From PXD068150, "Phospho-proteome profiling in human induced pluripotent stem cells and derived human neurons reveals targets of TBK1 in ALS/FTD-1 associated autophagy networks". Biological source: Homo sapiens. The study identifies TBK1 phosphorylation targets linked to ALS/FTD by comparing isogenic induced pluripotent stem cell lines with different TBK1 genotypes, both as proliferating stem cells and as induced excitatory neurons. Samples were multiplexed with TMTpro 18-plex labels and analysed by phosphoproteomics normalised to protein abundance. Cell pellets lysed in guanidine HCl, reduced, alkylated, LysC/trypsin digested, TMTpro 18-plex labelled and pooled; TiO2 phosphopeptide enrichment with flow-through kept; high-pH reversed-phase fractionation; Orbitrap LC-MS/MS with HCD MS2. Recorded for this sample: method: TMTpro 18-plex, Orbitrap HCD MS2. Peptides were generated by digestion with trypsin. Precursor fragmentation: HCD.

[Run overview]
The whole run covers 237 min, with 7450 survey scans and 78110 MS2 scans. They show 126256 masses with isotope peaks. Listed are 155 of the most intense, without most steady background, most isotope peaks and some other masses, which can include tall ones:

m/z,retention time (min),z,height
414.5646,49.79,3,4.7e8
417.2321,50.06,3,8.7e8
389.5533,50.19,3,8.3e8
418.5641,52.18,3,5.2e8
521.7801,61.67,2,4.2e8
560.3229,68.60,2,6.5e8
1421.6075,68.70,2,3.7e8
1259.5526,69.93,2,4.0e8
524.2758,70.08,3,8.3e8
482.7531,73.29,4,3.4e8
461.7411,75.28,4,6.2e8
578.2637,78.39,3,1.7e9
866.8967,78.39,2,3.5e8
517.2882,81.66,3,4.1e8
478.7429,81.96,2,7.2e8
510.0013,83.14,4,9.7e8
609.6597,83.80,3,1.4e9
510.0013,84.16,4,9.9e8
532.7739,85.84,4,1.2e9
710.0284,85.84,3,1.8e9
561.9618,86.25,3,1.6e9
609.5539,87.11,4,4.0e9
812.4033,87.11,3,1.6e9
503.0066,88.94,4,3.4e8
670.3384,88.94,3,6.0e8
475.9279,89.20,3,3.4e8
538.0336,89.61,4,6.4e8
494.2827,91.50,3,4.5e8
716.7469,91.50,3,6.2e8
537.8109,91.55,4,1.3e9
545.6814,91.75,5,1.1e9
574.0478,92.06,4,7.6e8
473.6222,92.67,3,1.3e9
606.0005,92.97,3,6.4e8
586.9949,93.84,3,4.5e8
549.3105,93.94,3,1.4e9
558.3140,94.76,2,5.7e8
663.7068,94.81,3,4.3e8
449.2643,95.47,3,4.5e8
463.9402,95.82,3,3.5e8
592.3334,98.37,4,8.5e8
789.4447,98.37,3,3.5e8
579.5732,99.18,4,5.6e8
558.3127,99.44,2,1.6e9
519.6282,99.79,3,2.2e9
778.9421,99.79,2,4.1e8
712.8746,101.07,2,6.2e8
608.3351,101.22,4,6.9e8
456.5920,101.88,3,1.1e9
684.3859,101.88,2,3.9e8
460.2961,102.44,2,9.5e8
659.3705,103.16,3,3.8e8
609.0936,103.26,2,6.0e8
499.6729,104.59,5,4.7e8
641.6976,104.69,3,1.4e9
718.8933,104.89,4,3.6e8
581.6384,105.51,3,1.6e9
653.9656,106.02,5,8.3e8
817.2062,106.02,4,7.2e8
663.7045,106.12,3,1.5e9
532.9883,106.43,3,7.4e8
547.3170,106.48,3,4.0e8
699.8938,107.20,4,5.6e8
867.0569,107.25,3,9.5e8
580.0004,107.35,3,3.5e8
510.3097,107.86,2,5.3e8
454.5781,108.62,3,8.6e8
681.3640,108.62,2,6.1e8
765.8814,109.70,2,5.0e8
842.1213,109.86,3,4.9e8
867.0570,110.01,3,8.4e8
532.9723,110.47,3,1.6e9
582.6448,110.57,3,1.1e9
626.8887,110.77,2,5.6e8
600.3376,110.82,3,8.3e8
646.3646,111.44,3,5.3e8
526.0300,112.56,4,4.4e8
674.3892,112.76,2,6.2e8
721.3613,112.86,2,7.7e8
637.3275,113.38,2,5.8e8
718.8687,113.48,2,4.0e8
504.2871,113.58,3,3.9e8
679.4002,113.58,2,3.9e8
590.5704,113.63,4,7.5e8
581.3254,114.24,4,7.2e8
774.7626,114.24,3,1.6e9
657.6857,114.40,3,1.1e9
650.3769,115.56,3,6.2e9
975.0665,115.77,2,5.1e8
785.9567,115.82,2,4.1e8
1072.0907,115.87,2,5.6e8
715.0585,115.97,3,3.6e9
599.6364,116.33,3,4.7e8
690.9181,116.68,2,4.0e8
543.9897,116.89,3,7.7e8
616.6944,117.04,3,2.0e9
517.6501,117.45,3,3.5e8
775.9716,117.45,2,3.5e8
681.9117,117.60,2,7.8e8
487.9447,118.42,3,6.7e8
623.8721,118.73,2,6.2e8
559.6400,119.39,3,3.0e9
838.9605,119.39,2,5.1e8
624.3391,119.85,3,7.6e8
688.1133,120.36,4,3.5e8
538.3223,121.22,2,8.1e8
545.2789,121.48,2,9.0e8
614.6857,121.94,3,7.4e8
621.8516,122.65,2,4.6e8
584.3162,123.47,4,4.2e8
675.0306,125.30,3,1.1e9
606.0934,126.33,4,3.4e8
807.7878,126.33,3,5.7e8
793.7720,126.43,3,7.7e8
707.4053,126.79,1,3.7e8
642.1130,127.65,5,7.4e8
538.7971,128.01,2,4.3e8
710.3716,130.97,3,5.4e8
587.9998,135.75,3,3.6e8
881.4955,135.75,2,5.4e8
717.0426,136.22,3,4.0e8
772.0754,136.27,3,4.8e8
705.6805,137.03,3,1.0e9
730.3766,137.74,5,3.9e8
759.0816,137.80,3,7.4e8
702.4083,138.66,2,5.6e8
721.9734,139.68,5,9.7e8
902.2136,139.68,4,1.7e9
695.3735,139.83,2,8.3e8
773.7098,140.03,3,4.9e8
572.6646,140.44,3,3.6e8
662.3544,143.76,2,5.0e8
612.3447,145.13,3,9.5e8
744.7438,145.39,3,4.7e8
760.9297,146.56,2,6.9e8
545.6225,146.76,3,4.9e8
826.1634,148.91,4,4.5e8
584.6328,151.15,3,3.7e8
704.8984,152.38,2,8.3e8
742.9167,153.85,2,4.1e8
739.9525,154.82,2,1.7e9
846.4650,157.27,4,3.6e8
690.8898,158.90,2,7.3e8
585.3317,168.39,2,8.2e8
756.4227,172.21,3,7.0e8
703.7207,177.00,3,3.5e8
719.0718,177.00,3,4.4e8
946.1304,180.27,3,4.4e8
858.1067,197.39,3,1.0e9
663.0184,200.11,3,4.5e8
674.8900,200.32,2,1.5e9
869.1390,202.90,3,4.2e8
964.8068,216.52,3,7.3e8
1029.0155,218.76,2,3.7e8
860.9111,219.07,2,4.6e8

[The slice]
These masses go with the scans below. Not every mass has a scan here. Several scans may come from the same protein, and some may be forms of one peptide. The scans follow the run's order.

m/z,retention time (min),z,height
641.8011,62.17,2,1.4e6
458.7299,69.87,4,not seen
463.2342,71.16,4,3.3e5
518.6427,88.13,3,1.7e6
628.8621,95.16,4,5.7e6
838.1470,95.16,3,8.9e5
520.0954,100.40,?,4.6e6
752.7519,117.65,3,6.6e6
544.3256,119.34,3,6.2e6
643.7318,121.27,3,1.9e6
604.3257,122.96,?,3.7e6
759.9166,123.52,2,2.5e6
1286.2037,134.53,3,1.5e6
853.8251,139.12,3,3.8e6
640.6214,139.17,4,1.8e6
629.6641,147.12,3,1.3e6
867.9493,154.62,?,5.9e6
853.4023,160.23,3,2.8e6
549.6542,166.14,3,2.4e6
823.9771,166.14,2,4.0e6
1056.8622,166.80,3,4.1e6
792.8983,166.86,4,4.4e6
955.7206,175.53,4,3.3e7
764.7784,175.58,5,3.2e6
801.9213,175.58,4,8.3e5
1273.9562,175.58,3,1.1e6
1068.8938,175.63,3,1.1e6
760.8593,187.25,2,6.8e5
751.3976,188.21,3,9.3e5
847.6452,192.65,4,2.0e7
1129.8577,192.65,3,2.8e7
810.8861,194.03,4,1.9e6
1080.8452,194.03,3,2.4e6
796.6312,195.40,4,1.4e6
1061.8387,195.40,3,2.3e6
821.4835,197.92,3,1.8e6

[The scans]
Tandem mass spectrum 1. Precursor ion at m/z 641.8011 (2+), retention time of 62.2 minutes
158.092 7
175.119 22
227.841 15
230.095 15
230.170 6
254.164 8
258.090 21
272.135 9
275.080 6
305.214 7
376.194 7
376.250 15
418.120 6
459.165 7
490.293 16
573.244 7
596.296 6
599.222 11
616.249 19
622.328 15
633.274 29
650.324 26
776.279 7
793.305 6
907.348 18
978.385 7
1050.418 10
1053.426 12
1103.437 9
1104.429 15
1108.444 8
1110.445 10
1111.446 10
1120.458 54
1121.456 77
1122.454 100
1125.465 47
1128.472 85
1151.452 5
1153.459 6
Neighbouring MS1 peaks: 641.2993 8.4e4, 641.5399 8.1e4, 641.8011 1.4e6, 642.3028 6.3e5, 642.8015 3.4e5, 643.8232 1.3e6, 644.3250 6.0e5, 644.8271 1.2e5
Assigned peaks: y1-NH3 at 158.092; y1 at 175.119; y2-NH3 at 272.135; intact tag at 305.214; y3 at 376.194; b1 at 376.250; int(C[+57.0215]PC[+57.0215]) at 418.120; int(PC[+57.0215]SN) at 459.165; b2 at 490.293; y5-NH3 at 616.249; a3 at 622.328; y5 at 633.274; b3 at 650.324; y6-NH3 at 776.279; y6 at 793.305; y7 at 907.348
Candidates, best first:
1. [+304.2071]-ANC[+57.0215]PC[+57.0215]SNR [very strong]

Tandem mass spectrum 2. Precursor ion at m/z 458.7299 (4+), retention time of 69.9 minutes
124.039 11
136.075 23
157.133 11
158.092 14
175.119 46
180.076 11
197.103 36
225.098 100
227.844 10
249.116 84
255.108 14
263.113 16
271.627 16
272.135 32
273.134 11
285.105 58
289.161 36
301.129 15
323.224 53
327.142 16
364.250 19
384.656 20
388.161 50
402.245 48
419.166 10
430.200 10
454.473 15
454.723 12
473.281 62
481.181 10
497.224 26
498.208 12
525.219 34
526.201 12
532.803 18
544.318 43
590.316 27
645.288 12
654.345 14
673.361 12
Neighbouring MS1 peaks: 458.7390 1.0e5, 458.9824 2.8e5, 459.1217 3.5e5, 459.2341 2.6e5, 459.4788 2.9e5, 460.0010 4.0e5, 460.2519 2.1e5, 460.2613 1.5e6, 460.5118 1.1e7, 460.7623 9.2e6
Assigned peaks: imm. Y at 136.075; y1-NH3 at 158.092; y1 at 175.119; y2-NH3 at 272.135; y2 at 289.161; y3 at 402.245; p-NH3++++ at 454.473; p-NH3++++ M+1 at 454.723; y4 at 473.281; y5 at 544.318; y6 at 673.361
Candidates, best first:
1. [+304.2071]-QNYHQDS[-18.0106]EAAINR [weak]
2. [+304.2071]-QNYHQD[-18.0106]SEAAINR [very weak]
3. [+304.2071]-QNYHQDSE[-18.0106]AAINR [very weak]
Too few site-determining ions to place the modification firmly.

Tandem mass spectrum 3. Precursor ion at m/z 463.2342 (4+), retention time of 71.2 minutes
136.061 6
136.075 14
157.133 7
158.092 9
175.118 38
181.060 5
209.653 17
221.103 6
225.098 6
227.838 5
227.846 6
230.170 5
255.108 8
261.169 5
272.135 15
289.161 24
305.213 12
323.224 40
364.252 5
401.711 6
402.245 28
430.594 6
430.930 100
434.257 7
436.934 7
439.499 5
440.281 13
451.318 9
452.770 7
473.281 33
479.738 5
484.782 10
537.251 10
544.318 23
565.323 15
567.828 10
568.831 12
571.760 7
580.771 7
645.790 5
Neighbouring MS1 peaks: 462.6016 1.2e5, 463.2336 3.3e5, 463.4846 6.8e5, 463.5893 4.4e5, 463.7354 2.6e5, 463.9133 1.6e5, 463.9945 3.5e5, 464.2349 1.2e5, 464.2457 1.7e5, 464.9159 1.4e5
Assigned peaks: imm. Y at 136.075; y1-NH3 at 158.092; y1 at 175.118; y2-NH3 at 272.135; y2 at 289.161; intact tag at 305.213; y3 at 402.245; y4 at 473.281; b5-NH3++ at 479.738; b6-NH3++ at 537.251; y5 at 544.318; b7-NH3++ at 580.771
Candidates, best first:
1. [+304.2071]-QNYHQDSEAAINR [strong]

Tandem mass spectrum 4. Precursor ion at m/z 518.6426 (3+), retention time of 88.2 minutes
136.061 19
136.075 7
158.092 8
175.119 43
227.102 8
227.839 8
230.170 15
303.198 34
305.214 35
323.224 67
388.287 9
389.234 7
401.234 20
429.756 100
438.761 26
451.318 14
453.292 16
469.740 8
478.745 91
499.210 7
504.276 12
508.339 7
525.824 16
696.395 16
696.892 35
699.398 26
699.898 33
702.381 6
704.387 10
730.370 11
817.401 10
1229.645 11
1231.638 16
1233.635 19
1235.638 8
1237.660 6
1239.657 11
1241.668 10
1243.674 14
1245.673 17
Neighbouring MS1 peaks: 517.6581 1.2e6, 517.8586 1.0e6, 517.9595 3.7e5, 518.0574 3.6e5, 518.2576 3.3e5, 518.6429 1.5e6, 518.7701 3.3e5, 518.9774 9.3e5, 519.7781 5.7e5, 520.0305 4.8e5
Assigned peaks: y1-NH3 at 158.092; y1 at 175.119; intact tag at 305.214; y4 at 504.276; b4++ at 525.824; y6 at 730.370; y7 at 817.401
Candidates, best first:
1. [+304.2071]-K[+304.2071]SPEISER [strong]

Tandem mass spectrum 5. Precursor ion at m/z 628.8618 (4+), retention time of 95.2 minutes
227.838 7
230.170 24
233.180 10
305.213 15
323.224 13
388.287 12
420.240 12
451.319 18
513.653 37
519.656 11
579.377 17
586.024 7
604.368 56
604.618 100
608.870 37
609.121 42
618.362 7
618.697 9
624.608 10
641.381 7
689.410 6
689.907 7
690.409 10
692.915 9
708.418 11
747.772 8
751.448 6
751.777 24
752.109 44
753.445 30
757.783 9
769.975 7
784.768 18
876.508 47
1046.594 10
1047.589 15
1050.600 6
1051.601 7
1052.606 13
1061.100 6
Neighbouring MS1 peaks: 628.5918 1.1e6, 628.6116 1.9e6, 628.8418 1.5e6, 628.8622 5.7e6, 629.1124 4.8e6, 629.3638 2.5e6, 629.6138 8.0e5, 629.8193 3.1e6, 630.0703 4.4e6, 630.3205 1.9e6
Assigned peaks: intact tag at 305.213; b1 at 420.240; y1 at 451.319; y2 at 579.377; p-H3PO4++++ at 604.368; p-H3PO4++++ M+1 at 604.618; p-NH3++++ at 624.608; y3-H2O at 690.409; y3 at 708.418; y8-H3PO4++ at 753.445; b6-H3PO4++ at 769.975; y5 at 876.508
Candidates, best first:
1. [+304.2071]-DK[+304.2071]GQK[+304.2071]S[+79.9663]PAEQK[+304.2071] [very strong]

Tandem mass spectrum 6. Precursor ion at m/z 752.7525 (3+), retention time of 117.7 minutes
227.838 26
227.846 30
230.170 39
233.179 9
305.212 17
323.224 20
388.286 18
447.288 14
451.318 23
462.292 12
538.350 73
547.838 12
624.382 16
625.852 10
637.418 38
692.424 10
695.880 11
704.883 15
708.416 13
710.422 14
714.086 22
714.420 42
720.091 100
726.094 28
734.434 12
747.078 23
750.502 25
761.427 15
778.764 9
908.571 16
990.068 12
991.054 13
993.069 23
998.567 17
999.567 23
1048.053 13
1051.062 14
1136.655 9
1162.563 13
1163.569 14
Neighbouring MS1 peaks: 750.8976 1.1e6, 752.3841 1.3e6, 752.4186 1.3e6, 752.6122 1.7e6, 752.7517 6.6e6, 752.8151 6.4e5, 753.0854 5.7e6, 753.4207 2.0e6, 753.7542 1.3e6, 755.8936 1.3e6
Assigned peaks: intact tag at 305.212; b3-H3PO4++ at 447.288; y1 at 451.318; y2 at 538.350; b6-H3PO4++ at 625.852; y3 at 637.418; b8-H3PO4++ at 704.883; p-H3PO4+++ at 720.091; p-NH3+++ at 747.078; y4 at 750.502; b9-H3PO4++ at 761.427; y6 at 908.571; y8 at 1136.655
Candidates, best first:
1. [+304.2071]-K[+304.2071]SS[+79.9663]ENNGTLVSK[+304.2071] [moderate]
2. [+304.2071]-K[+304.2071]S[+79.9663]SENNGTLVSK[+304.2071] [very weak]
Too few site-determining ions to place the modification firmly.

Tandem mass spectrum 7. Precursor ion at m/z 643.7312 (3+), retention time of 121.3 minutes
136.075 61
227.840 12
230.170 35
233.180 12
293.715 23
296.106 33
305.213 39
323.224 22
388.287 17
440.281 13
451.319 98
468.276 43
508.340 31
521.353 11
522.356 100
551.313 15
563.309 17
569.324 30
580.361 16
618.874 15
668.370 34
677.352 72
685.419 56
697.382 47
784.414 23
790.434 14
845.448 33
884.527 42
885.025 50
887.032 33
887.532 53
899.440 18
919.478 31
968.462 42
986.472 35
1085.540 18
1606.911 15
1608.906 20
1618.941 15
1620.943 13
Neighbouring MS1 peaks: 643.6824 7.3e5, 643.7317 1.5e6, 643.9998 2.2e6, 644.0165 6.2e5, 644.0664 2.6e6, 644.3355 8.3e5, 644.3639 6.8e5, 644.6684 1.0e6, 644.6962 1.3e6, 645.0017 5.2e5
Assigned peaks: intact tag at 305.213; y1 at 451.319; y2 at 580.361; b5++ at 618.874
Candidates, best first:
1. [+304.2071]-K[+304.2071]LQEEIEK[+304.2071] [weak]
2. [+304.2071]-K[+304.2071]IQEELEK[+304.2071] [very weak]
3. [+304.2071]-K[+304.2071]IQEEIEK[+304.2071] [very weak]
4. [+304.2071]-QIK[+304.2071]ELEEK[+304.2071] [very weak]

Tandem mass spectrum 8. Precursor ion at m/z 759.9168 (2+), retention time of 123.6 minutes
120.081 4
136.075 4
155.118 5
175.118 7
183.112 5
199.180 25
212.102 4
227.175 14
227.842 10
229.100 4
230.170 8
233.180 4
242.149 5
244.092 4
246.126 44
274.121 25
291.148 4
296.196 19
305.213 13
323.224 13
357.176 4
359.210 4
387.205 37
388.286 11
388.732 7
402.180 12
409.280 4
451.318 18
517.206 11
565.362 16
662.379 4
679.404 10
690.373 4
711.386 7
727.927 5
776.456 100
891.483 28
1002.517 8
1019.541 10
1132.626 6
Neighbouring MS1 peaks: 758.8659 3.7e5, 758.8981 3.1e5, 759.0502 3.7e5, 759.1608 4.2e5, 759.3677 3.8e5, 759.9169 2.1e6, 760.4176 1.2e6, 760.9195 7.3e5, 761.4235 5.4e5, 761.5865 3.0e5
Assigned peaks: a2 at 199.180; int(PN) at 212.102; b2 at 227.175; int(LQ) at 242.149; int(QD) at 244.092; int(LC[+57.0215]-CO) at 246.126; int(LC[+57.0215]) at 274.121; intact tag at 305.213; int(LQD) at 357.176; a3 at 359.210; b3 at 387.205; int(C[+57.0215]LQ) at 402.180; y1 at 451.318; int(C[+57.0215]LQD) at 517.206; y2 at 565.362; y3-NH3 at 662.379; y3 at 679.404; y4 at 776.456; y5 at 891.483; y6-NH3 at 1002.517; y6 at 1019.541; y7 at 1132.626
Candidates, best first:
1. LLC[+57.0215]LQDPNNK[+304.2071] [very strong]

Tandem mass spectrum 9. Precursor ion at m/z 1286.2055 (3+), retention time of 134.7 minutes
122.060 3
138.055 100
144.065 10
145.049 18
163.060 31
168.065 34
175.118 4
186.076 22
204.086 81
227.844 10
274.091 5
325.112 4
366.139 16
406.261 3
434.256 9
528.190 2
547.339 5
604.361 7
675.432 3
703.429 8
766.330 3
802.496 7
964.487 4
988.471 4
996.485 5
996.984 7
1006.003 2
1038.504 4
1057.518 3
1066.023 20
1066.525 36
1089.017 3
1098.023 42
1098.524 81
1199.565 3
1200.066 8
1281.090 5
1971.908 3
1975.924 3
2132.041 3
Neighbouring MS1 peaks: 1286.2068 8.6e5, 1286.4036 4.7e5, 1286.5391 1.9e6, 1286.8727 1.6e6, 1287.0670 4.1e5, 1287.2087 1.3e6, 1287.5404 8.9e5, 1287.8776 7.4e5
Assigned peaks: ox HexNAc fragment at 138.055; ox HexNAc fragment at 144.065; ox HexNAc-2H2O at 168.065; y1 at 175.118; ox HexNAc-H2O at 186.076; ox HexNAc at 204.086; ox HexHexNAc at 366.139; a1 at 406.261; b1 at 434.256; ox Hex2HexNAc at 528.190; b2 at 547.339; b3 at 604.361; a4 at 675.432; b4 at 703.429; y6 at 766.330; b5 at 802.496; Y0++ at 996.485; Y0++ M+1 at 996.984; Y1++ at 1098.023; Y1++ M+1 at 1098.524; Y2++ at 1199.565; Y2++ M+1 at 1200.066
Candidates, best first:
1. [+304.2071]-ELGVVM[+15.9949]YNC[+57.0215]SC[+57.0215]LAR plus an N-glycan near 1865 Da; its composition is open [strong]

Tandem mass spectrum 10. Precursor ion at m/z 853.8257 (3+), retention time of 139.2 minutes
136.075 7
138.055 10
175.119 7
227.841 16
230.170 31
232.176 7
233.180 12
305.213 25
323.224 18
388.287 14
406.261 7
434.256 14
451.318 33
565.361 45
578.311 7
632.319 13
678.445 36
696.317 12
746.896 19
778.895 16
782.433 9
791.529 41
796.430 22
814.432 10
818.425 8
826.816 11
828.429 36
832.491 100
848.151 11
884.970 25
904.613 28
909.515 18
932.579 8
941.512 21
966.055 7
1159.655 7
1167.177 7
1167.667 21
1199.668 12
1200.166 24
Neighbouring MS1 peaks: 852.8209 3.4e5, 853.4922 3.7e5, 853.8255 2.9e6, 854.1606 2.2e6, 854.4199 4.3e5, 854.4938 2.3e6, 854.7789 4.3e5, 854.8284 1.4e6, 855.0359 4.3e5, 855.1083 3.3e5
Assigned peaks: intact tag at 305.213; a1 at 406.261; b1 at 434.256; y1 at 451.318; y2 at 565.361; b3-CH4SO at 632.319; y3 at 678.445; b3 at 696.317; b8++ at 778.895; y4 at 791.529; b9++ at 828.429; p-CH4SO+++ at 832.491; p-NH3+++ at 848.151; b10++ at 884.970; y5 at 904.613; y11++ at 932.579; b11++ at 941.512
Candidates, best first:
1. [+304.2071]-EM[+15.9949]DANK[+304.2071]ENVILINK[+304.2071] [very strong]

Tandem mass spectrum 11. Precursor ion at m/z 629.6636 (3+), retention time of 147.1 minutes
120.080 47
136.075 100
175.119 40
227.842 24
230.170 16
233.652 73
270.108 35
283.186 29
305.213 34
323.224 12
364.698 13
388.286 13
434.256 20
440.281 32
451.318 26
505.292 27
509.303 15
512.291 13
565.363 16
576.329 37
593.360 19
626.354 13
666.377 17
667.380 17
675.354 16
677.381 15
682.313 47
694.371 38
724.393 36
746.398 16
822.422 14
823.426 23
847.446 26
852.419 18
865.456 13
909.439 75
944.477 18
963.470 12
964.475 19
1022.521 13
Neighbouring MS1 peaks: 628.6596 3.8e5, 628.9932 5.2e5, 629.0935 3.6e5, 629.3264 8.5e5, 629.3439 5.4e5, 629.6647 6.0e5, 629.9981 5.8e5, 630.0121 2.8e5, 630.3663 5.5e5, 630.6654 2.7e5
Assigned peaks: imm. F at 120.080; y1 at 175.119; intact tag at 305.213; b1 at 434.256; b2 at 505.292; b3 at 576.329; b4 at 677.381; y6 at 682.313; b5-H2O at 746.398; b6-H2O at 847.446; y8 at 852.419; b6 at 865.456; y9 at 909.439; y10 at 1022.521
Candidates, best first:
1. [+304.2071]-EAATSTLGGLGFSSER [very strong]

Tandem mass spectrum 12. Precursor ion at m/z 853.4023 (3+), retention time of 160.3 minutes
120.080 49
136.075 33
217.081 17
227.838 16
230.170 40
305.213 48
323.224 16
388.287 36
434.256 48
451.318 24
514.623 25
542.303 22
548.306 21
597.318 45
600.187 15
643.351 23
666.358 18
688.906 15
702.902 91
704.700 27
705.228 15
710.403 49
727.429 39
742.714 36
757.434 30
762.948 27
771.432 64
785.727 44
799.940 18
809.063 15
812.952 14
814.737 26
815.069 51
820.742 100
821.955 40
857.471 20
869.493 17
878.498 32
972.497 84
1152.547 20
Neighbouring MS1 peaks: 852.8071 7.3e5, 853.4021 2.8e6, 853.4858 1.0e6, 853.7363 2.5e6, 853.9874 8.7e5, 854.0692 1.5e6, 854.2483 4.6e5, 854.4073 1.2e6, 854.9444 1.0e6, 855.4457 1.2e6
Assigned peaks: imm. F at 120.080; imm. Y at 136.075; y2-H2O at 217.081; intact tag at 305.213; b1 at 434.256; b2 at 597.318; b6++ at 702.902; y7-H3PO4 at 705.228; b3 at 710.403; b7++ at 771.432; b8-H2O++ at 812.952; p-H3PO4+++ at 820.742; b8++ at 821.955; b4 at 857.471; b9-H2O++ at 869.493; b9++ at 878.498; b5 at 972.497
Candidates, best first:
1. [+304.2071]-EYLFDK[+304.2071]HTLGDS[+79.9663]DNES [moderate]
2. [+304.2071]-EYLFDK[+304.2071]HTLGDSDNES[+79.9663] [very weak]
Too few site-determining ions to place the modification firmly.

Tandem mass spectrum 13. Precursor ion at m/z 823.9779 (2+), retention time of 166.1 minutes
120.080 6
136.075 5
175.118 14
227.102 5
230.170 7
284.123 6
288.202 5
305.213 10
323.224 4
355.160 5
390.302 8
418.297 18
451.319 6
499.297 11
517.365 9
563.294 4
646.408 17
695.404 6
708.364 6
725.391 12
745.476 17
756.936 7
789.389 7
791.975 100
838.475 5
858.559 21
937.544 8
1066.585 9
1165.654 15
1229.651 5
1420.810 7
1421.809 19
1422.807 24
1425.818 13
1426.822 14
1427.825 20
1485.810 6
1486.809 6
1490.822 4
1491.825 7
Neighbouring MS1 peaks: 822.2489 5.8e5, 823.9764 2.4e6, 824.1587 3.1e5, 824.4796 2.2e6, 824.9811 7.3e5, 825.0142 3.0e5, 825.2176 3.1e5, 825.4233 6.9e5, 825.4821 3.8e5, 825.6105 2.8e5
Assigned peaks: y1 at 175.118; int(PEG) at 284.123; y2 at 288.202; intact tag at 305.213; int(PEGA) at 355.160; a1 at 390.302; b1 at 418.297; y5-CH4SO at 499.297; b2 at 517.365; y5 at 563.294; b3 at 646.408; y7-CH4SO at 725.391; b4 at 745.476; y7 at 789.389; p-CH4SO++ at 791.975; y8-CH4SO at 838.475; b5 at 858.559; y9-CH4SO at 937.544; y10-CH4SO at 1066.585; y11-CH4SO at 1165.654; y11 at 1229.651
Candidates, best first:
1. [+304.2071]-LVEVIPEGAM[+15.9949]LR [very strong]

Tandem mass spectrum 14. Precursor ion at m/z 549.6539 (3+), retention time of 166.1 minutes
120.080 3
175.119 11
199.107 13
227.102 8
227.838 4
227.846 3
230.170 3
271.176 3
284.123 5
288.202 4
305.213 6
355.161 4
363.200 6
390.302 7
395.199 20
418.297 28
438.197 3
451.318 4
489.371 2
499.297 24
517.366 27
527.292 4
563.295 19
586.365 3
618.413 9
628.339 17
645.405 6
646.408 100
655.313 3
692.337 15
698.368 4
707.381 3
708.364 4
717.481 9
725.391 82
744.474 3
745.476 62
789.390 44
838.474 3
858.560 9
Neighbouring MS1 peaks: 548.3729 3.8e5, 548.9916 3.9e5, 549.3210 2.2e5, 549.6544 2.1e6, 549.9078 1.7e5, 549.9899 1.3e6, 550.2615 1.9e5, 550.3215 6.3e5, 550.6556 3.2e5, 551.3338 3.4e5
The same neutral mass as scan 13, in a different charge state and at about the same time. Shared peaks include scan 13's b2, b3, b4, b5, y1, y2, y5 and y7.
Assigned peaks: y1 at 175.119; int(PE-CO) at 199.107; int(PE) at 227.102; y2-NH3 at 271.176; int(PEG) at 284.123; y2 at 288.202; intact tag at 305.213; int(PEGA) at 355.161; y7-CH4SO++ at 363.200; a1 at 390.302; y7++ at 395.199; b1 at 418.297; a2 at 489.371; y5-CH4SO at 499.297; b2 at 517.366; y5 at 563.295; a3 at 618.413; y6-CH4SO at 628.339; b3 at 646.408; y6 at 692.337; a4 at 717.481; y7-CH4SO at 725.391; b4 at 745.476; y7 at 789.390; y8-CH4SO at 838.474; b5 at 858.560
Candidates, best first:
1. [+304.2071]-LVEVIPEGAM[+15.9949]LR [very strong]

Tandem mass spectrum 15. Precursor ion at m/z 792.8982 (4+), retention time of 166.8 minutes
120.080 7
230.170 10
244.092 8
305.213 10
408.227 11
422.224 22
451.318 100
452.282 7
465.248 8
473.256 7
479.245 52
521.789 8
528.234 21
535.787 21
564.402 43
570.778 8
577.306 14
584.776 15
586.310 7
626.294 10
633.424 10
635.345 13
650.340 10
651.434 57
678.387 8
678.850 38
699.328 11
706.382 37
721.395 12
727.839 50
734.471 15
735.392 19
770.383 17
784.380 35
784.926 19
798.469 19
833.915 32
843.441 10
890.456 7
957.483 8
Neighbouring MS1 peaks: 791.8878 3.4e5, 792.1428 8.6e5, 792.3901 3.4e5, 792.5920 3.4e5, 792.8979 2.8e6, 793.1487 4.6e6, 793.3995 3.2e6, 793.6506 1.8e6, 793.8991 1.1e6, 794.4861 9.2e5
Assigned peaks: imm. F at 120.080; int(QD) at 244.092; intact tag at 305.213; b6-H3PO4++ at 422.224; y1 at 451.318; b1 at 452.282; y5++ at 473.256; b7-H3PO4++ at 479.245; b7++ at 528.234; b8-H3PO4++ at 535.787; y2 at 564.402; b8++ at 584.776; b9-H3PO4++ at 586.310; b9-H2O++ at 626.294; y3-H2O at 633.424; b4-H3PO4 at 635.345; b10-H3PO4++ at 650.340; y3 at 651.434; b11-H3PO4++ at 678.850; b10++ at 699.328; b5-H3PO4 at 706.382; b11++ at 727.839; y4-CH4SO at 734.471; b12-H3PO4++ at 735.392; b12++ at 784.380; b13-H3PO4++ at 784.926; y4 at 798.469; b13++ at 833.915; b6-H3PO4 at 843.441; b14++ at 890.456; b7-H3PO4 at 957.483
Candidates, best first:
1. [+304.2071]-FGGS[+79.9663]AHNITQGIVLQDSNM[+15.9949]M[+15.9949]SLK[+304.2071] [very strong]

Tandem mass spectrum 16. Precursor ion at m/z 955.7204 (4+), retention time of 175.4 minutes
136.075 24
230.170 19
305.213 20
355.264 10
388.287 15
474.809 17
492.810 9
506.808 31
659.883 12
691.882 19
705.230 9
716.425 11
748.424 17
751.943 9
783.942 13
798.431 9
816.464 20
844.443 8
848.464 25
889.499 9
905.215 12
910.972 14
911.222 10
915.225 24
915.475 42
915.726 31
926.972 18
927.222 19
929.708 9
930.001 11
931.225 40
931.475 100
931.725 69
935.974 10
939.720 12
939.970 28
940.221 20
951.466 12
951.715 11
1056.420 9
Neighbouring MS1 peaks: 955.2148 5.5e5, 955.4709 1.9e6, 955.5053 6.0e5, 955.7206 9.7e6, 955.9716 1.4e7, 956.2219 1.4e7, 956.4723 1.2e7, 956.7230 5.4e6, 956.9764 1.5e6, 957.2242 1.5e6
Assigned peaks: imm. Y at 136.075; intact tag at 305.213; b4++ at 506.808; b8++ at 691.882; y7-H3PO4 at 705.230; b9++ at 748.424; b10++ at 783.942; b11++ at 848.464; b16+++ at 889.499; b12++ at 930.001; p-H3PO4++++ at 931.225; p-H3PO4++++ M+1 at 931.475; p-H3PO4++++ M+2 at 931.725; p-CH4SO++++ at 939.720; p-CH4SO++++ M+1 at 939.970; p-CH4SO++++ M+2 at 940.221; p-NH3++++ at 951.466; p-NH3++++ M+1 at 951.715; y10-H3PO4 at 1056.420
Candidates, best first:
1. [+304.2071]-K[+304.2071]M[+15.9949]GAPESGLAEYLFDK[+304.2071]HTLGDS[+79.9663]DNES [weak]
2. [+304.2071]-K[+304.2071]M[+15.9949]GAPESGLAEYLFDK[+304.2071]HT[+79.9663]LGDSDNES [very weak]
3. [+304.2071]-K[+304.2071]M[+15.9949]GAPESGLAEYLFDK[+304.2071]HTLGDSDNES[+79.9663] [very weak]
Too few site-determining ions to place the modification firmly.

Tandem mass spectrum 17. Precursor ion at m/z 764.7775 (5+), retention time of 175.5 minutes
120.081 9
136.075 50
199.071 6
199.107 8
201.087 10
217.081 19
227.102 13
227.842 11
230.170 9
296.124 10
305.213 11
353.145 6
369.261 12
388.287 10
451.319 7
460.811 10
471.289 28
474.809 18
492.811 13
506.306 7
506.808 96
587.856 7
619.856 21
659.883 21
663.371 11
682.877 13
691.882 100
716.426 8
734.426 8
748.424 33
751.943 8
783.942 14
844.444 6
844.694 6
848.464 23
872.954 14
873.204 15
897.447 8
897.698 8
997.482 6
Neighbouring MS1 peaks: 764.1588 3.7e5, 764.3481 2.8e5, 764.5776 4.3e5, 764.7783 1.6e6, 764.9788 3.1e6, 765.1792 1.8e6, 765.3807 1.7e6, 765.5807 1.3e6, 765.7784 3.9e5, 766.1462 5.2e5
Assigned peaks: imm. F at 120.081; imm. Y at 136.075; int(PE-CO) at 199.107; int(AE) at 201.087; y2-H2O at 217.081; int(PE) at 227.102; intact tag at 305.213; b1++ at 369.261; b3++ at 471.289; b4++ at 506.808; b6++ at 619.856; b7++ at 663.371; b8-H2O++ at 682.877; b8++ at 691.882; b9++ at 748.424; b10++ at 783.942; b11++ at 848.464
Candidates, best first:
1. [+304.2071]-K[+304.2071]M[+15.9949]GAPESGLAEY[+79.9663]LFDK[+304.2071]HTLGDSDNES [weak]
2. [+304.2071]-K[+304.2071]M[+15.9949]GAPESGLAEYLFDK[+304.2071]HTLGDS[+79.9663]DNES [very weak]
3. [+304.2071]-K[+304.2071]M[+15.9949]GAPESGLAEYLFDK[+304.2071]HTLGDSDNES[+79.9663] [very weak]
4. [+304.2071]-K[+304.2071]M[+15.9949]GAPESGLAEYLFDK[+304.2071]HT[+79.9663]LGDSDNES [very weak]
Too few site-determining ions to place the modification firmly.

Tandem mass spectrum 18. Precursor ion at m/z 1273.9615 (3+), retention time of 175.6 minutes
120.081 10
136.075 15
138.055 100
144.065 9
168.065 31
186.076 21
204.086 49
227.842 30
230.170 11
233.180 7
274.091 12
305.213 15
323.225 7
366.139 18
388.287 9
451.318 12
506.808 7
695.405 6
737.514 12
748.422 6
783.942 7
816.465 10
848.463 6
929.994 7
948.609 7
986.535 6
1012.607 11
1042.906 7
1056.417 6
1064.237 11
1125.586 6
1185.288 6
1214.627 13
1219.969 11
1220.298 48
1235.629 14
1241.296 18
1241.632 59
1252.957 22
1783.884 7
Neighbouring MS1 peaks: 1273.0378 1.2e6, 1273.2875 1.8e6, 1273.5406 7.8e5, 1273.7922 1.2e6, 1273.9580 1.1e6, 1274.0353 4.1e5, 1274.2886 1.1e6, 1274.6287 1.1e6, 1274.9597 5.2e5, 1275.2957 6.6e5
Assigned peaks: imm. F at 120.081; imm. Y at 136.075; intact tag at 305.213; b4++ at 506.808; b1 at 737.514; b9++ at 748.422; b10++ at 783.942; b11++ at 848.463; b12++ at 929.994; b4-CH4SO at 948.609; b13++ at 986.535; b4 at 1012.607; y10-H3PO4 at 1056.417; p-H3PO4+++ at 1241.296; p-H3PO4+++ M+1 at 1241.632
Candidates, best first:
1. [+304.2071]-K[+304.2071]M[+15.9949]GAPESGLAEYLFDK[+304.2071]HTLGDS[+79.9663]DNES [weak]
2. [+304.2071]-K[+304.2071]M[+15.9949]GAPESGLAEYLFDK[+304.2071]HT[+79.9663]LGDSDNES [very weak]
Too few site-determining ions to place the modification firmly.

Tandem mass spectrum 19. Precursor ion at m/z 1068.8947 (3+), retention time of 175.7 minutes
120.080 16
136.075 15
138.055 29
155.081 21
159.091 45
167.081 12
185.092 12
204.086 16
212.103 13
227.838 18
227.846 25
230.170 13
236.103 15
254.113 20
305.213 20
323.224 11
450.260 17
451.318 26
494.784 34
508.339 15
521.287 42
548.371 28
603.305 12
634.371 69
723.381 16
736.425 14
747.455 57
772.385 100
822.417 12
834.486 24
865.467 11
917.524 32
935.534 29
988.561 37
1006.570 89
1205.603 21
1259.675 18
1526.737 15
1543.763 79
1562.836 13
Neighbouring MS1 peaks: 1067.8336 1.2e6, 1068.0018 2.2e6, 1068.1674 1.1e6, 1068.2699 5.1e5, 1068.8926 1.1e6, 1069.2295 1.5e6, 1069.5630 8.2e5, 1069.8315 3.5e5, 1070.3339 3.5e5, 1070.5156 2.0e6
Assigned peaks: int(PG) at 155.081; imm. W at 159.091; int(PS-H2O) at 167.081; int(PS) at 185.092; int(PN) at 212.103; intact tag at 305.213; y1 at 451.318; y2 at 508.339; b2 at 521.287; y8++ at 603.305; b3 at 634.371; y4 at 736.425; b4 at 747.455; y12++ at 772.385; b5 at 834.486; y5 at 865.467; b6-H2O at 917.524; b6 at 935.534; b7-H2O at 988.561; b7 at 1006.570; y8 at 1205.603; b10-H2O at 1259.675; y12-NH3 at 1526.737; y12 at 1543.763; b12 at 1562.836
Candidates, best first:
1. [+304.2071]-SEIISTAPSSWVVPGPSPNEENNGK[+304.2071] [very strong]

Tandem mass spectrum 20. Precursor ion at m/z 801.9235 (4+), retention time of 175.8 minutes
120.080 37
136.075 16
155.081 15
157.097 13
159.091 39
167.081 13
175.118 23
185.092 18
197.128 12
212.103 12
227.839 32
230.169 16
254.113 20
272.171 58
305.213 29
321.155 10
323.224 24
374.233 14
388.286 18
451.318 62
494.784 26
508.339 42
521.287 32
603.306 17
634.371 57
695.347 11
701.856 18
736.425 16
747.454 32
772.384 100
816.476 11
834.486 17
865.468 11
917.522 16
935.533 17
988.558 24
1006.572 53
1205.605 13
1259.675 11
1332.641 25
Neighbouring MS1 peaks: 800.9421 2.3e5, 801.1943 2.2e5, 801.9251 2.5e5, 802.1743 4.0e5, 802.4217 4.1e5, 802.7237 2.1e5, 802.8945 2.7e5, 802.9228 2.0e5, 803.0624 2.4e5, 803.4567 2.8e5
The same neutral mass as scan 19, in a different charge state and at about the same time. Shared peaks include that scan's b7, y1, y2, y4, y5, y8, y8++ and y12++.
Assigned peaks: int(PG) at 155.081; int(PS-CO) at 157.097; imm. W at 159.091; int(PS-H2O) at 167.081; int(PS) at 185.092; int(VP) at 197.128; int(PN) at 212.103; intact tag at 305.213; y1 at 451.318; y2 at 508.339; b2 at 521.287; y8++ at 603.306; b3 at 634.371; y10++ at 695.347; y4 at 736.425; b4 at 747.454; y12++ at 772.384; b5-H2O at 816.476; b5 at 834.486; y5 at 865.468; b6-H2O at 917.522; b6 at 935.533; b7-H2O at 988.558; b7 at 1006.572; y8 at 1205.605; b10-H2O at 1259.675
Candidates, best first:
1. [+304.2071]-SEIISTAPSSWVVPGPSPNEENNGK[+304.2071] [very strong]

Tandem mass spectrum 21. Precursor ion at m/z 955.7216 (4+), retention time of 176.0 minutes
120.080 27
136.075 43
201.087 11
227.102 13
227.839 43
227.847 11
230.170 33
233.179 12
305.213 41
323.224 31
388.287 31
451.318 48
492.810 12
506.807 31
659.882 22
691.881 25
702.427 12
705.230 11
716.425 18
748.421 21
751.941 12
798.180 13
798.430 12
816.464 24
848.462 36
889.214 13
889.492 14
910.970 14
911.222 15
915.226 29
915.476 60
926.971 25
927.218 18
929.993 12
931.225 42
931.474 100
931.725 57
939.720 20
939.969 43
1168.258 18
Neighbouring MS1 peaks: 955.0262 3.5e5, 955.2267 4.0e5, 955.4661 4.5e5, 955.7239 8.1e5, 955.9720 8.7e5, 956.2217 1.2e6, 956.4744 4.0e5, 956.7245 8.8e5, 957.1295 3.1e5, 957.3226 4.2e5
Assigned peaks: imm. F at 120.080; imm. Y at 136.075; intact tag at 305.213; b4++ at 506.807; b8++ at 691.881; y7-H3PO4 at 705.230; b9++ at 748.421; b11++ at 848.462; b16+++ at 889.492; b12++ at 929.993; p-H3PO4++++ at 931.225; p-H3PO4++++ M+1 at 931.474; p-H3PO4++++ M+2 at 931.725; p-CH4SO++++ at 939.720; p-CH4SO++++ M+1 at 939.969
Candidates, best first:
1. [+304.2071]-K[+304.2071]M[+15.9949]GAPESGLAEYLFDK[+304.2071]HTLGDS[+79.9663]DNES [moderate]
2. [+304.2071]-K[+304.2071]M[+15.9949]GAPESGLAEYLFDK[+304.2071]HT[+79.9663]LGDSDNES [very weak]
Too few site-determining ions to place the modification firmly.

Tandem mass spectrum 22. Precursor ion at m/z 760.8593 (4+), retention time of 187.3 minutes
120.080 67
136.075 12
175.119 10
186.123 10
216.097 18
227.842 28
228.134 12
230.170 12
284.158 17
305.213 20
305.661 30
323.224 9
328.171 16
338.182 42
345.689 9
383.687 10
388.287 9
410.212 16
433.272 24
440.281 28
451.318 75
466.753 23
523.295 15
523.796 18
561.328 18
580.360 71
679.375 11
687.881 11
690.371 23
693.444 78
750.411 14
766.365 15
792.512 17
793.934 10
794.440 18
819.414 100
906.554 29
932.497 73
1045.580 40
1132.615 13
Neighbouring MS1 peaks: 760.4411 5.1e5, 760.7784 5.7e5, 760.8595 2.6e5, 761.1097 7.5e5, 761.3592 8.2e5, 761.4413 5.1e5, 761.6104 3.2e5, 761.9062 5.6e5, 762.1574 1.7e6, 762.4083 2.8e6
Assigned peaks: none made
Candidates, best first: not identified
Seems to contain ions of: [+304.2071]-QQEELLSQLNVLEK[+304.2071] (3+, m/z 760.44): y1 at 451.318; b2 at 561.328; y2 at 580.360; b3 at 690.371; y3 at 693.444; y4 at 792.512; b4 at 819.414; y5 at 906.554; b5 at 932.497; b6 at 1045.580; b7 at 1132.615

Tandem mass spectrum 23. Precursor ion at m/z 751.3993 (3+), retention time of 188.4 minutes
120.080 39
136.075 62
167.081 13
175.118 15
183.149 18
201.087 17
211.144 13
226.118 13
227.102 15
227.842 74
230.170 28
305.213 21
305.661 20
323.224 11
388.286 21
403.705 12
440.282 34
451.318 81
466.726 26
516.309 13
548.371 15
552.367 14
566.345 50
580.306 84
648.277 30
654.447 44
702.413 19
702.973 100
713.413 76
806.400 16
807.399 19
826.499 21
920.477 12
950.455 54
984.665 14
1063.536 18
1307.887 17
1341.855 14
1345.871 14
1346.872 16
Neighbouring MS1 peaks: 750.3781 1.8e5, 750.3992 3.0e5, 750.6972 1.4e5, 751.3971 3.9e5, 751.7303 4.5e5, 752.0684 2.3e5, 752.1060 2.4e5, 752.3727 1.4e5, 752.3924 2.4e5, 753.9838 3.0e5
Assigned peaks: imm. F at 120.080; imm. Y at 136.075; int(AE) at 201.087; int(GAP) at 226.118; int(PE) at 227.102; intact tag at 305.213; y1 at 451.318; b3-CH4SO at 516.309; y2 at 566.345; b3 at 580.306; y3 at 713.413; b5 at 806.400; y4 at 826.499; b7 at 950.455; b8 at 1063.536
Candidates, best first:
1. [+304.2071]-M[+15.9949]GAPESGLAEYLFDK[+304.2071] [very strong]

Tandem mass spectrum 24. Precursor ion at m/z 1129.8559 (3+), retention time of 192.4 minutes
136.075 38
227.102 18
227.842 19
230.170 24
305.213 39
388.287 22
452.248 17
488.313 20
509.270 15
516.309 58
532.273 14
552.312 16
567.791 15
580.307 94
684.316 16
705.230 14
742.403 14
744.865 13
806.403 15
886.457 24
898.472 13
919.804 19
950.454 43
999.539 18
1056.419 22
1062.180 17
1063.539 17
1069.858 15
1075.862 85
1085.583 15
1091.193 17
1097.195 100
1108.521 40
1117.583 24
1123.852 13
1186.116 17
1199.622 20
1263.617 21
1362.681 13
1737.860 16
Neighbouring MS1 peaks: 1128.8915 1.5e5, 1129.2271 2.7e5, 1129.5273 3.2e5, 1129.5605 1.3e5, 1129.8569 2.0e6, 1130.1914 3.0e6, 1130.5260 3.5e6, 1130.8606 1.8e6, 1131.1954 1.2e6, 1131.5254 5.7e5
Assigned peaks: imm. Y at 136.075; int(PE) at 227.102; intact tag at 305.213; b1 at 452.248; b2 at 509.270; b3-CH4SO at 516.309; a3 at 552.312; b3 at 580.307; y7-H3PO4 at 705.230; b5-CH4SO at 742.403; y11-H3PO4++ at 744.865; b5 at 806.403; b7-CH4SO at 886.457; b7 at 950.454; b8-CH4SO at 999.539; y10-H3PO4 at 1056.419; b8 at 1063.539; p-H3PO4+++ at 1097.195; p-CH4SO+++ at 1108.521; b15++ at 1117.583; p-H2O+++ at 1123.852; b16++ at 1186.116; b10-CH4SO at 1199.622; b10 at 1263.617; b11-CH4SO at 1362.681; b14-CH4SO at 1737.860
Candidates, best first:
1. [+304.2071]-M[+15.9949]GAPESGLAEYLFDK[+304.2071]HTLGDSDNES[+79.9663] [weak]
2. [+304.2071]-M[+15.9949]GAPESGLAEYLFDK[+304.2071]HTLGDS[+79.9663]DNES [weak]
3. [+304.2071]-M[+15.9949]GAPESGLAEYLFDK[+304.2071]HT[+79.9663]LGDSDNES [very weak]
Too few site-determining ions to place the modification firmly.

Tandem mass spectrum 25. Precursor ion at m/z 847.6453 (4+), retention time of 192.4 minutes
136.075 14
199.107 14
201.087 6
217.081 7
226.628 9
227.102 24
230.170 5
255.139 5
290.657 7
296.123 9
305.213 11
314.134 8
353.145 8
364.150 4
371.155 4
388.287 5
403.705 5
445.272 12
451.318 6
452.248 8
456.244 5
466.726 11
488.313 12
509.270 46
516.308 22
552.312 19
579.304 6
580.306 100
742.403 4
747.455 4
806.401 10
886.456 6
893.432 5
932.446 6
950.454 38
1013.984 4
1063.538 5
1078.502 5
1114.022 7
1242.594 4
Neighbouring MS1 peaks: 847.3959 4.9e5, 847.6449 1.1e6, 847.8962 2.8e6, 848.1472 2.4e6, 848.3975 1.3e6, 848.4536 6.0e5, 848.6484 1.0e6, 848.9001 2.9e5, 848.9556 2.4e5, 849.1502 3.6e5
Assigned peaks: imm. Y at 136.075; int(PE-CO) at 199.107; int(AE) at 201.087; y2-H2O at 217.081; int(PE) at 227.102; int(PES-H2O) at 296.123; intact tag at 305.213; int(PES) at 314.134; int(AEY) at 364.150; int(PESG) at 371.155; b2-CH4SO at 445.272; b1 at 452.248; b2 at 509.270; b3-CH4SO at 516.308; a3 at 552.312; b3 at 580.306; b5-CH4SO at 742.403; b5 at 806.401; b7-CH4SO at 886.456; b6 at 893.432; b7-H2O at 932.446; b7 at 950.454; y15-H3PO4++ at 1013.984; b8 at 1063.538; y16-H3PO4++ at 1078.502; y17-H3PO4++ at 1114.022; y20-H3PO4++ at 1242.594
Candidates, best first:
1. [+304.2071]-M[+15.9949]GAPESGLAEYLFDK[+304.2071]HTLGDS[+79.9663]DNES [weak]
2. [+304.2071]-M[+15.9949]GAPESGLAEYLFDK[+304.2071]HTLGDSDNES[+79.9663] [very weak]
3. [+304.2071]-M[+15.9949]GAPESGLAEYLFDK[+304.2071]HT[+79.9663]LGDSDNES [very weak]
Too few site-determining ions to place the modification firmly.

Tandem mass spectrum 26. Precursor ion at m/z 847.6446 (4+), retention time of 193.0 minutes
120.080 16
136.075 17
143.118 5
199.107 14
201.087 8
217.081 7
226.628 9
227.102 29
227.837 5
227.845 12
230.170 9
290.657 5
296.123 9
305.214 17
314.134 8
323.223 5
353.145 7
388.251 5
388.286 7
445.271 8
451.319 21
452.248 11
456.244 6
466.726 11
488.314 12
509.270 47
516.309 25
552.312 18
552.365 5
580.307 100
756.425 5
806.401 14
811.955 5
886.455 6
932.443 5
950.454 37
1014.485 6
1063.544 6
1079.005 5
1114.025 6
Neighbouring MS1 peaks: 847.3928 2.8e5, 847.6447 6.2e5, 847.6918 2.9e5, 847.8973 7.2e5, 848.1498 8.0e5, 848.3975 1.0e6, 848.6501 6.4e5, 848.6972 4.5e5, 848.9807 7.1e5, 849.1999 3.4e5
Assigned peaks: imm. F at 120.080; imm. Y at 136.075; int(PE-CO) at 199.107; int(AE) at 201.087; y2-H2O at 217.081; int(PE) at 227.102; int(PES-H2O) at 296.123; intact tag at 305.214; int(PES) at 314.134; b2-CH4SO at 445.271; b1 at 452.248; b2 at 509.270; b3-CH4SO at 516.309; a3 at 552.312; b3 at 580.307; b5 at 806.401; b7-CH4SO at 886.455; b7-H2O at 932.443; b7 at 950.454; b8 at 1063.544; y17-H3PO4++ at 1114.025
Candidates, best first:
1. [+304.2071]-M[+15.9949]GAPESGLAEYLFDK[+304.2071]HTLGDS[+79.9663]DNES [very weak]
2. [+304.2071]-M[+15.9949]GAPESGLAEYLFDK[+304.2071]HTLGDSDNES[+79.9663] [very weak]
3. [+304.2071]-M[+15.9949]GAPESGLAEYLFDK[+304.2071]HT[+79.9663]LGDSDNES [very weak]
Too few site-determining ions to place the modification firmly.

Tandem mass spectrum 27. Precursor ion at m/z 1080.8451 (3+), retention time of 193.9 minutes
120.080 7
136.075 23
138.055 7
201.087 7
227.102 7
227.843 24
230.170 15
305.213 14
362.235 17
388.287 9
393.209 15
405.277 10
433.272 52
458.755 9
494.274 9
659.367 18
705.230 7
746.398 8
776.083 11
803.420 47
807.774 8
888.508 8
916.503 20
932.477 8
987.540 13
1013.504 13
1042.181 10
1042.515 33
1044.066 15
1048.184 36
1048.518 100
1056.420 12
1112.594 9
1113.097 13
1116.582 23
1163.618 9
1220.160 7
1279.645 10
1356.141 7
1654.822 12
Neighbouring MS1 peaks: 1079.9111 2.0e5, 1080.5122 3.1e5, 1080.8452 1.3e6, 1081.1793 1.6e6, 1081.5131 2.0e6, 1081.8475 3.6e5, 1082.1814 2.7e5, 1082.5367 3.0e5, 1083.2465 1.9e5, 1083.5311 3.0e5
Assigned peaks: imm. F at 120.080; imm. Y at 136.075; int(AE) at 201.087; int(PE) at 227.102; intact tag at 305.213; b1 at 362.235; a2 at 405.277; b2 at 433.272; b4 at 659.367; y7-H3PO4 at 705.230; b5 at 746.398; b6 at 803.420; a7 at 888.508; b7 at 916.503; b8 at 987.540; b14++ at 1044.066; p-H3PO4+++ at 1048.184; p-H3PO4+++ M+1 at 1048.518; y10-H3PO4 at 1056.420; b15++ at 1112.594; b15++ M+1 at 1113.097; b9 at 1116.582; b10 at 1279.645; b13 at 1654.822
Candidates, best first:
1. [+304.2071]-GAPESGLAEYLFDK[+304.2071]HTLGDS[+79.9663]DNES [moderate]
2. [+304.2071]-GAPESGLAEYLFDK[+304.2071]HTLGDSDNES[+79.9663] [very weak]
3. [+304.2071]-GAPESGLAEYLFDK[+304.2071]HT[+79.9663]LGDSDNES [very weak]
Too few site-determining ions to place the modification firmly.

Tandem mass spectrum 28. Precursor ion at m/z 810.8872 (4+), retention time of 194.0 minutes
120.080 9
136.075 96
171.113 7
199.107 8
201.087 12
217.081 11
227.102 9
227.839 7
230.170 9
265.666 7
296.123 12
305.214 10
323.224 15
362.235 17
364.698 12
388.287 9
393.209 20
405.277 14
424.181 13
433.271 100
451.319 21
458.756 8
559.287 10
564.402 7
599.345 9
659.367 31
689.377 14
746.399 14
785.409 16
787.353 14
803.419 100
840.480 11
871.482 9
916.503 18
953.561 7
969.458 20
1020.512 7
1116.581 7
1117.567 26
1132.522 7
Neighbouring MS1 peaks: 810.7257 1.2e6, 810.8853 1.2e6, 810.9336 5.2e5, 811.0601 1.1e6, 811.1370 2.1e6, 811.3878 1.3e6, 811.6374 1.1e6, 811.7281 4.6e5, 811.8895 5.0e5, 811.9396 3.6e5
Assigned peaks: imm. F at 120.080; imm. Y at 136.075; int(GL) at 171.113; int(PE-CO) at 199.107; int(AE) at 201.087; y2-H2O at 217.081; int(PE) at 227.102; intact tag at 305.214; b1 at 362.235; a2 at 405.277; b2 at 433.271; b4 at 659.367; b5 at 746.399; b6-H2O at 785.409; b6 at 803.419; b7 at 916.503; b9 at 1116.581
Candidates, best first:
1. [+304.2071]-GAPESGLAEYLFDK[+304.2071]HTLGDS[+79.9663]DNES [weak]
2. [+304.2071]-GAPESGLAEYLFDK[+304.2071]HT[+79.9663]LGDSDNES [very weak]
3. [+304.2071]-GAPESGLAEYLFDK[+304.2071]HTLGDSDNES[+79.9663] [very weak]
4. [+304.2071]-GAPESGLAEY[+79.9663]LFDK[+304.2071]HTLGDSDNES [very weak]
Too few site-determining ions to place the modification firmly.

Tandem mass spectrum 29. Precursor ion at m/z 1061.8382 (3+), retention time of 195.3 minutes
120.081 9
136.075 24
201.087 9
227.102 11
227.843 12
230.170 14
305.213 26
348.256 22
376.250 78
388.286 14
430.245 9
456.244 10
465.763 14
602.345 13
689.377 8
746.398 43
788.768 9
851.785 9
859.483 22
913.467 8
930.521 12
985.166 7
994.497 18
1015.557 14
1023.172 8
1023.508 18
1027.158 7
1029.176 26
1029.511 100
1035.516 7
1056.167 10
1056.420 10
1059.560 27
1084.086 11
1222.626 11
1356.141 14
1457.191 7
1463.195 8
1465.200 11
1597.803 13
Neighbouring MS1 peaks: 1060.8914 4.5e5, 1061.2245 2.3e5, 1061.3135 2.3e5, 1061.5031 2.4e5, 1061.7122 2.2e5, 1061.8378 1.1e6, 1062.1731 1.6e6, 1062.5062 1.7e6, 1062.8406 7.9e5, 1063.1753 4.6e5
Assigned peaks: imm. F at 120.081; imm. Y at 136.075; int(AE) at 201.087; int(PE) at 227.102; intact tag at 305.213; a1 at 348.256; b1 at 376.250; b3 at 602.345; b4 at 689.377; b5 at 746.398; b6 at 859.483; b7 at 930.521; b13++ at 1015.557; p-H3PO4+++ at 1029.176; p-NH3+++ at 1056.167; y10-H3PO4 at 1056.420; b8 at 1059.560; b14++ at 1084.086; b9 at 1222.626; b12 at 1597.803
Candidates, best first:
1. [+304.2071]-APESGLAEYLFDK[+304.2071]HTLGDS[+79.9663]DNES [weak]
2. [+304.2071]-APESGLAEYLFDK[+304.2071]HTLGDSDNES[+79.9663] [very weak]
3. [+304.2071]-APESGLAEYLFDK[+304.2071]HT[+79.9663]LGDSDNES [very weak]
Too few site-determining ions to place the modification firmly.

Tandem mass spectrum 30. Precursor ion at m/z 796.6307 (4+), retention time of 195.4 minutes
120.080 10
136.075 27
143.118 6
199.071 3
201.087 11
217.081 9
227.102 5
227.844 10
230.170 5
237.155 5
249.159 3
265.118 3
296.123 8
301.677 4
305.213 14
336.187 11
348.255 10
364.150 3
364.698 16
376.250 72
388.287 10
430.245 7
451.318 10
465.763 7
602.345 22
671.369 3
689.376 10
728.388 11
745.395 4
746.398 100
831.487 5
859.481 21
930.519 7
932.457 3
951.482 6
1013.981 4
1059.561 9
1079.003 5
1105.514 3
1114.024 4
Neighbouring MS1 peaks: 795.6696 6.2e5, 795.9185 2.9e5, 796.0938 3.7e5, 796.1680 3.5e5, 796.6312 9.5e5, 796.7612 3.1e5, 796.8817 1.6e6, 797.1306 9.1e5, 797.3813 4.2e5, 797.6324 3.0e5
Assigned peaks: imm. F at 120.080; imm. Y at 136.075; int(AE) at 201.087; y2-H2O at 217.081; int(PE) at 227.102; intact tag at 305.213; a1 at 348.255; int(AEY) at 364.150; b1 at 376.250; b3 at 602.345; b4-H2O at 671.369; b4 at 689.376; b5-H2O at 728.388; b5 at 746.398; a6 at 831.487; b6 at 859.481; b7 at 930.519; y14-H3PO4++ at 932.457; y15-H3PO4++ at 1013.981; b8 at 1059.561; y17-H3PO4++ at 1114.024
Candidates, best first:
1. [+304.2071]-APESGLAEYLFDK[+304.2071]HTLGDS[+79.9663]DNES [weak]
2. [+304.2071]-APESGLAEYLFDK[+304.2071]HTLGDSDNES[+79.9663] [very weak]
3. [+304.2071]-APESGLAEYLFDK[+304.2071]HT[+79.9663]LGDSDNES [very weak]
Too few site-determining ions to place the modification firmly.

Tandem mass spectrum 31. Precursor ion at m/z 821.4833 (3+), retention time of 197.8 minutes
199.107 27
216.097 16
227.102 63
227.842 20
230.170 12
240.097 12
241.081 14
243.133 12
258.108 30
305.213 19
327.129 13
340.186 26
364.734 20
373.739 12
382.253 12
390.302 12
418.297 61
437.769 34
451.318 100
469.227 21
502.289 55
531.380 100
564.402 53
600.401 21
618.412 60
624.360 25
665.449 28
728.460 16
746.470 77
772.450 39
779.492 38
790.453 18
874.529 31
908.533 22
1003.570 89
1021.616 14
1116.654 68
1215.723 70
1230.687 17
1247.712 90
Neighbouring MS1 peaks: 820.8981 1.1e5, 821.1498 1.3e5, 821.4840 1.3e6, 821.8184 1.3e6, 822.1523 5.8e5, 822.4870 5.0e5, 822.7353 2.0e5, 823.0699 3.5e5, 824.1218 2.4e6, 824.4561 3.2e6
Assigned peaks: int(PE-CO) at 199.107; int(SQ) at 216.097; int(PE) at 227.102; int(QE-H2O) at 240.097; int(EL) at 243.133; int(QE) at 258.108; intact tag at 305.213; int(PEL) at 340.186; a1 at 390.302; b1 at 418.297; y1 at 451.318; int(PELE) at 469.227; b2 at 531.380; y2 at 564.402; b3-H2O at 600.401; b3 at 618.412; y8++ at 624.360; y3 at 665.449; b4-H2O at 728.460; b4 at 746.470; y4 at 779.492; b5 at 874.529; y5 at 908.533; b6 at 1003.570; y6 at 1021.616; b7 at 1116.654; b8 at 1215.723; y8-NH3 at 1230.687; y8 at 1247.712
Candidates, best first:
1. [+304.2071]-LLSQQELVPELENTIK[+304.2071] [very strong]

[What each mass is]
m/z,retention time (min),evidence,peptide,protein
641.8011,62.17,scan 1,[+304.2071]-ANC[+57.0215]PC[+57.0215]SNR,KDM3A
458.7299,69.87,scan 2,[+304.2071]-QNYHQDS[-18.0106]EAAINR (site uncertain),FTH1
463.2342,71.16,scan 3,[+304.2071]-QNYHQDSEAAINR,FTH1
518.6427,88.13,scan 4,[+304.2071]-K[+304.2071]SPEISER,KDM3A
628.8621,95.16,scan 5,[+304.2071]-DK[+304.2071]GQK[+304.2071]S[+79.9663]PAEQK[+304.2071],RANBP3
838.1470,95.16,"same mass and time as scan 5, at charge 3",[+304.2071]-DK[+304.2071]GQK[+304.2071]S[+79.9663]PAEQK[+304.2071],RANBP3
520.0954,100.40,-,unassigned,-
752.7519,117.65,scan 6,[+304.2071]-K[+304.2071]SS[+79.9663]ENNGTLVSK[+304.2071] (site uncertain),KDM3A
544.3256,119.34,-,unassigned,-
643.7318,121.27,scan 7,[+304.2071]-K[+304.2071]LQEEIEK[+304.2071] (uncertain),"GCC2 (or a close relative), if the peptide is right"
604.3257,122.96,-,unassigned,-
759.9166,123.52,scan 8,LLC[+57.0215]LQDPNNK[+304.2071],KDM3A
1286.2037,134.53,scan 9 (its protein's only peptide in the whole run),[+304.2071]-ELGVVM[+15.9949]YNC[+57.0215]SC[+57.0215]LAR carrying about 1865 Da of N-glycan of unsettled composition,PLD3 (rests on one peptide)
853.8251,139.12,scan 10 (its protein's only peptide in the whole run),[+304.2071]-EM[+15.9949]DANK[+304.2071]ENVILINK[+304.2071],LSG1 (rests on one peptide)
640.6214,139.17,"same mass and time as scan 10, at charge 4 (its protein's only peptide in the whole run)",[+304.2071]-EM[+15.9949]DANK[+304.2071]ENVILINK[+304.2071],LSG1 (rests on one peptide)
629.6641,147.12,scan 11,[+304.2071]-EAATSTLGGLGFSSER,BCOR
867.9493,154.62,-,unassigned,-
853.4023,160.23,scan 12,[+304.2071]-EYLFDK[+304.2071]HTLGDS[+79.9663]DNES (site uncertain),FTH1
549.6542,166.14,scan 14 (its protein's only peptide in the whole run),[+304.2071]-LVEVIPEGAM[+15.9949]LR,CDKAL1 (rests on one peptide)
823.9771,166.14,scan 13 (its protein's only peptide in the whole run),[+304.2071]-LVEVIPEGAM[+15.9949]LR,CDKAL1 (rests on one peptide)
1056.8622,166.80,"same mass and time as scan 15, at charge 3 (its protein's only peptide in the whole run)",[+304.2071]-FGGS[+79.9663]AHNITQGIVLQDSNM[+15.9949]M[+15.9949]SLK[+304.2071],LZTS1 (rests on one peptide)
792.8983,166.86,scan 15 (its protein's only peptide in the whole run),[+304.2071]-FGGS[+79.9663]AHNITQGIVLQDSNM[+15.9949]M[+15.9949]SLK[+304.2071],LZTS1 (rests on one peptide)
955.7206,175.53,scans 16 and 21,[+304.2071]-K[+304.2071]M[+15.9949]GAPESGLAEYLFDK[+304.2071]HTLGDS[+79.9663]DNES (site uncertain),FTH1
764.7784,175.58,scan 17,[+304.2071]-K[+304.2071]M[+15.9949]GAPESGLAEY[+79.9663]LFDK[+304.2071]HTLGDSDNES (site uncertain),FTH1
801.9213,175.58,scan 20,[+304.2071]-SEIISTAPSSWVVPGPSPNEENNGK[+304.2071],BCOR
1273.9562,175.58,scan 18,[+304.2071]-K[+304.2071]M[+15.9949]GAPESGLAEYLFDK[+304.2071]HTLGDS[+79.9663]DNES (site uncertain),FTH1
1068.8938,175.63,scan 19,[+304.2071]-SEIISTAPSSWVVPGPSPNEENNGK[+304.2071],BCOR
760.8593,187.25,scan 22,unassigned,-
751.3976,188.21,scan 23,[+304.2071]-M[+15.9949]GAPESGLAEYLFDK[+304.2071],FTH1
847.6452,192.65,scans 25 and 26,[+304.2071]-M[+15.9949]GAPESGLAEYLFDK[+304.2071]HTLGDS[+79.9663]DNES (site uncertain),FTH1
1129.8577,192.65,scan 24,[+304.2071]-M[+15.9949]GAPESGLAEYLFDK[+304.2071]HTLGDSDNES[+79.9663] (site uncertain),FTH1
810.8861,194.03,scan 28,[+304.2071]-GAPESGLAEYLFDK[+304.2071]HTLGDS[+79.9663]DNES (site uncertain),FTH1
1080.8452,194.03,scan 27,[+304.2071]-GAPESGLAEYLFDK[+304.2071]HTLGDS[+79.9663]DNES (site uncertain),FTH1
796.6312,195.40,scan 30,[+304.2071]-APESGLAEYLFDK[+304.2071]HTLGDS[+79.9663]DNES (site uncertain),FTH1
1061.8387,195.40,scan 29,[+304.2071]-APESGLAEYLFDK[+304.2071]HTLGDS[+79.9663]DNES (site uncertain),FTH1
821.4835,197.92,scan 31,[+304.2071]-LLSQQELVPELENTIK[+304.2071],GCC2

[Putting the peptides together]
- Scans 1, 4, 6 and 8: 4 peptides of Lysine-specific demethylase 3A (KDM3A, Q9Y4C1). These scans cover residues 100-107, 263-274, 749-756 and 951-960 of its 1321 residues.
- Scans 2, 3, 12, 16, 17, 18, 21, 23, 24, 25, 26, 27, 28, 29 and 30: 7 peptides of Ferritin heavy chain (FTH1, P02794). These scans cover residues 11-23 and 158-183 of its 183 residues.
- Scans 11, 19 and 20: 2 peptides of BCL-6 corepressor (BCOR, Q6W2J9). These scans cover residues 103-118 and 499-523 of its 1755 residues.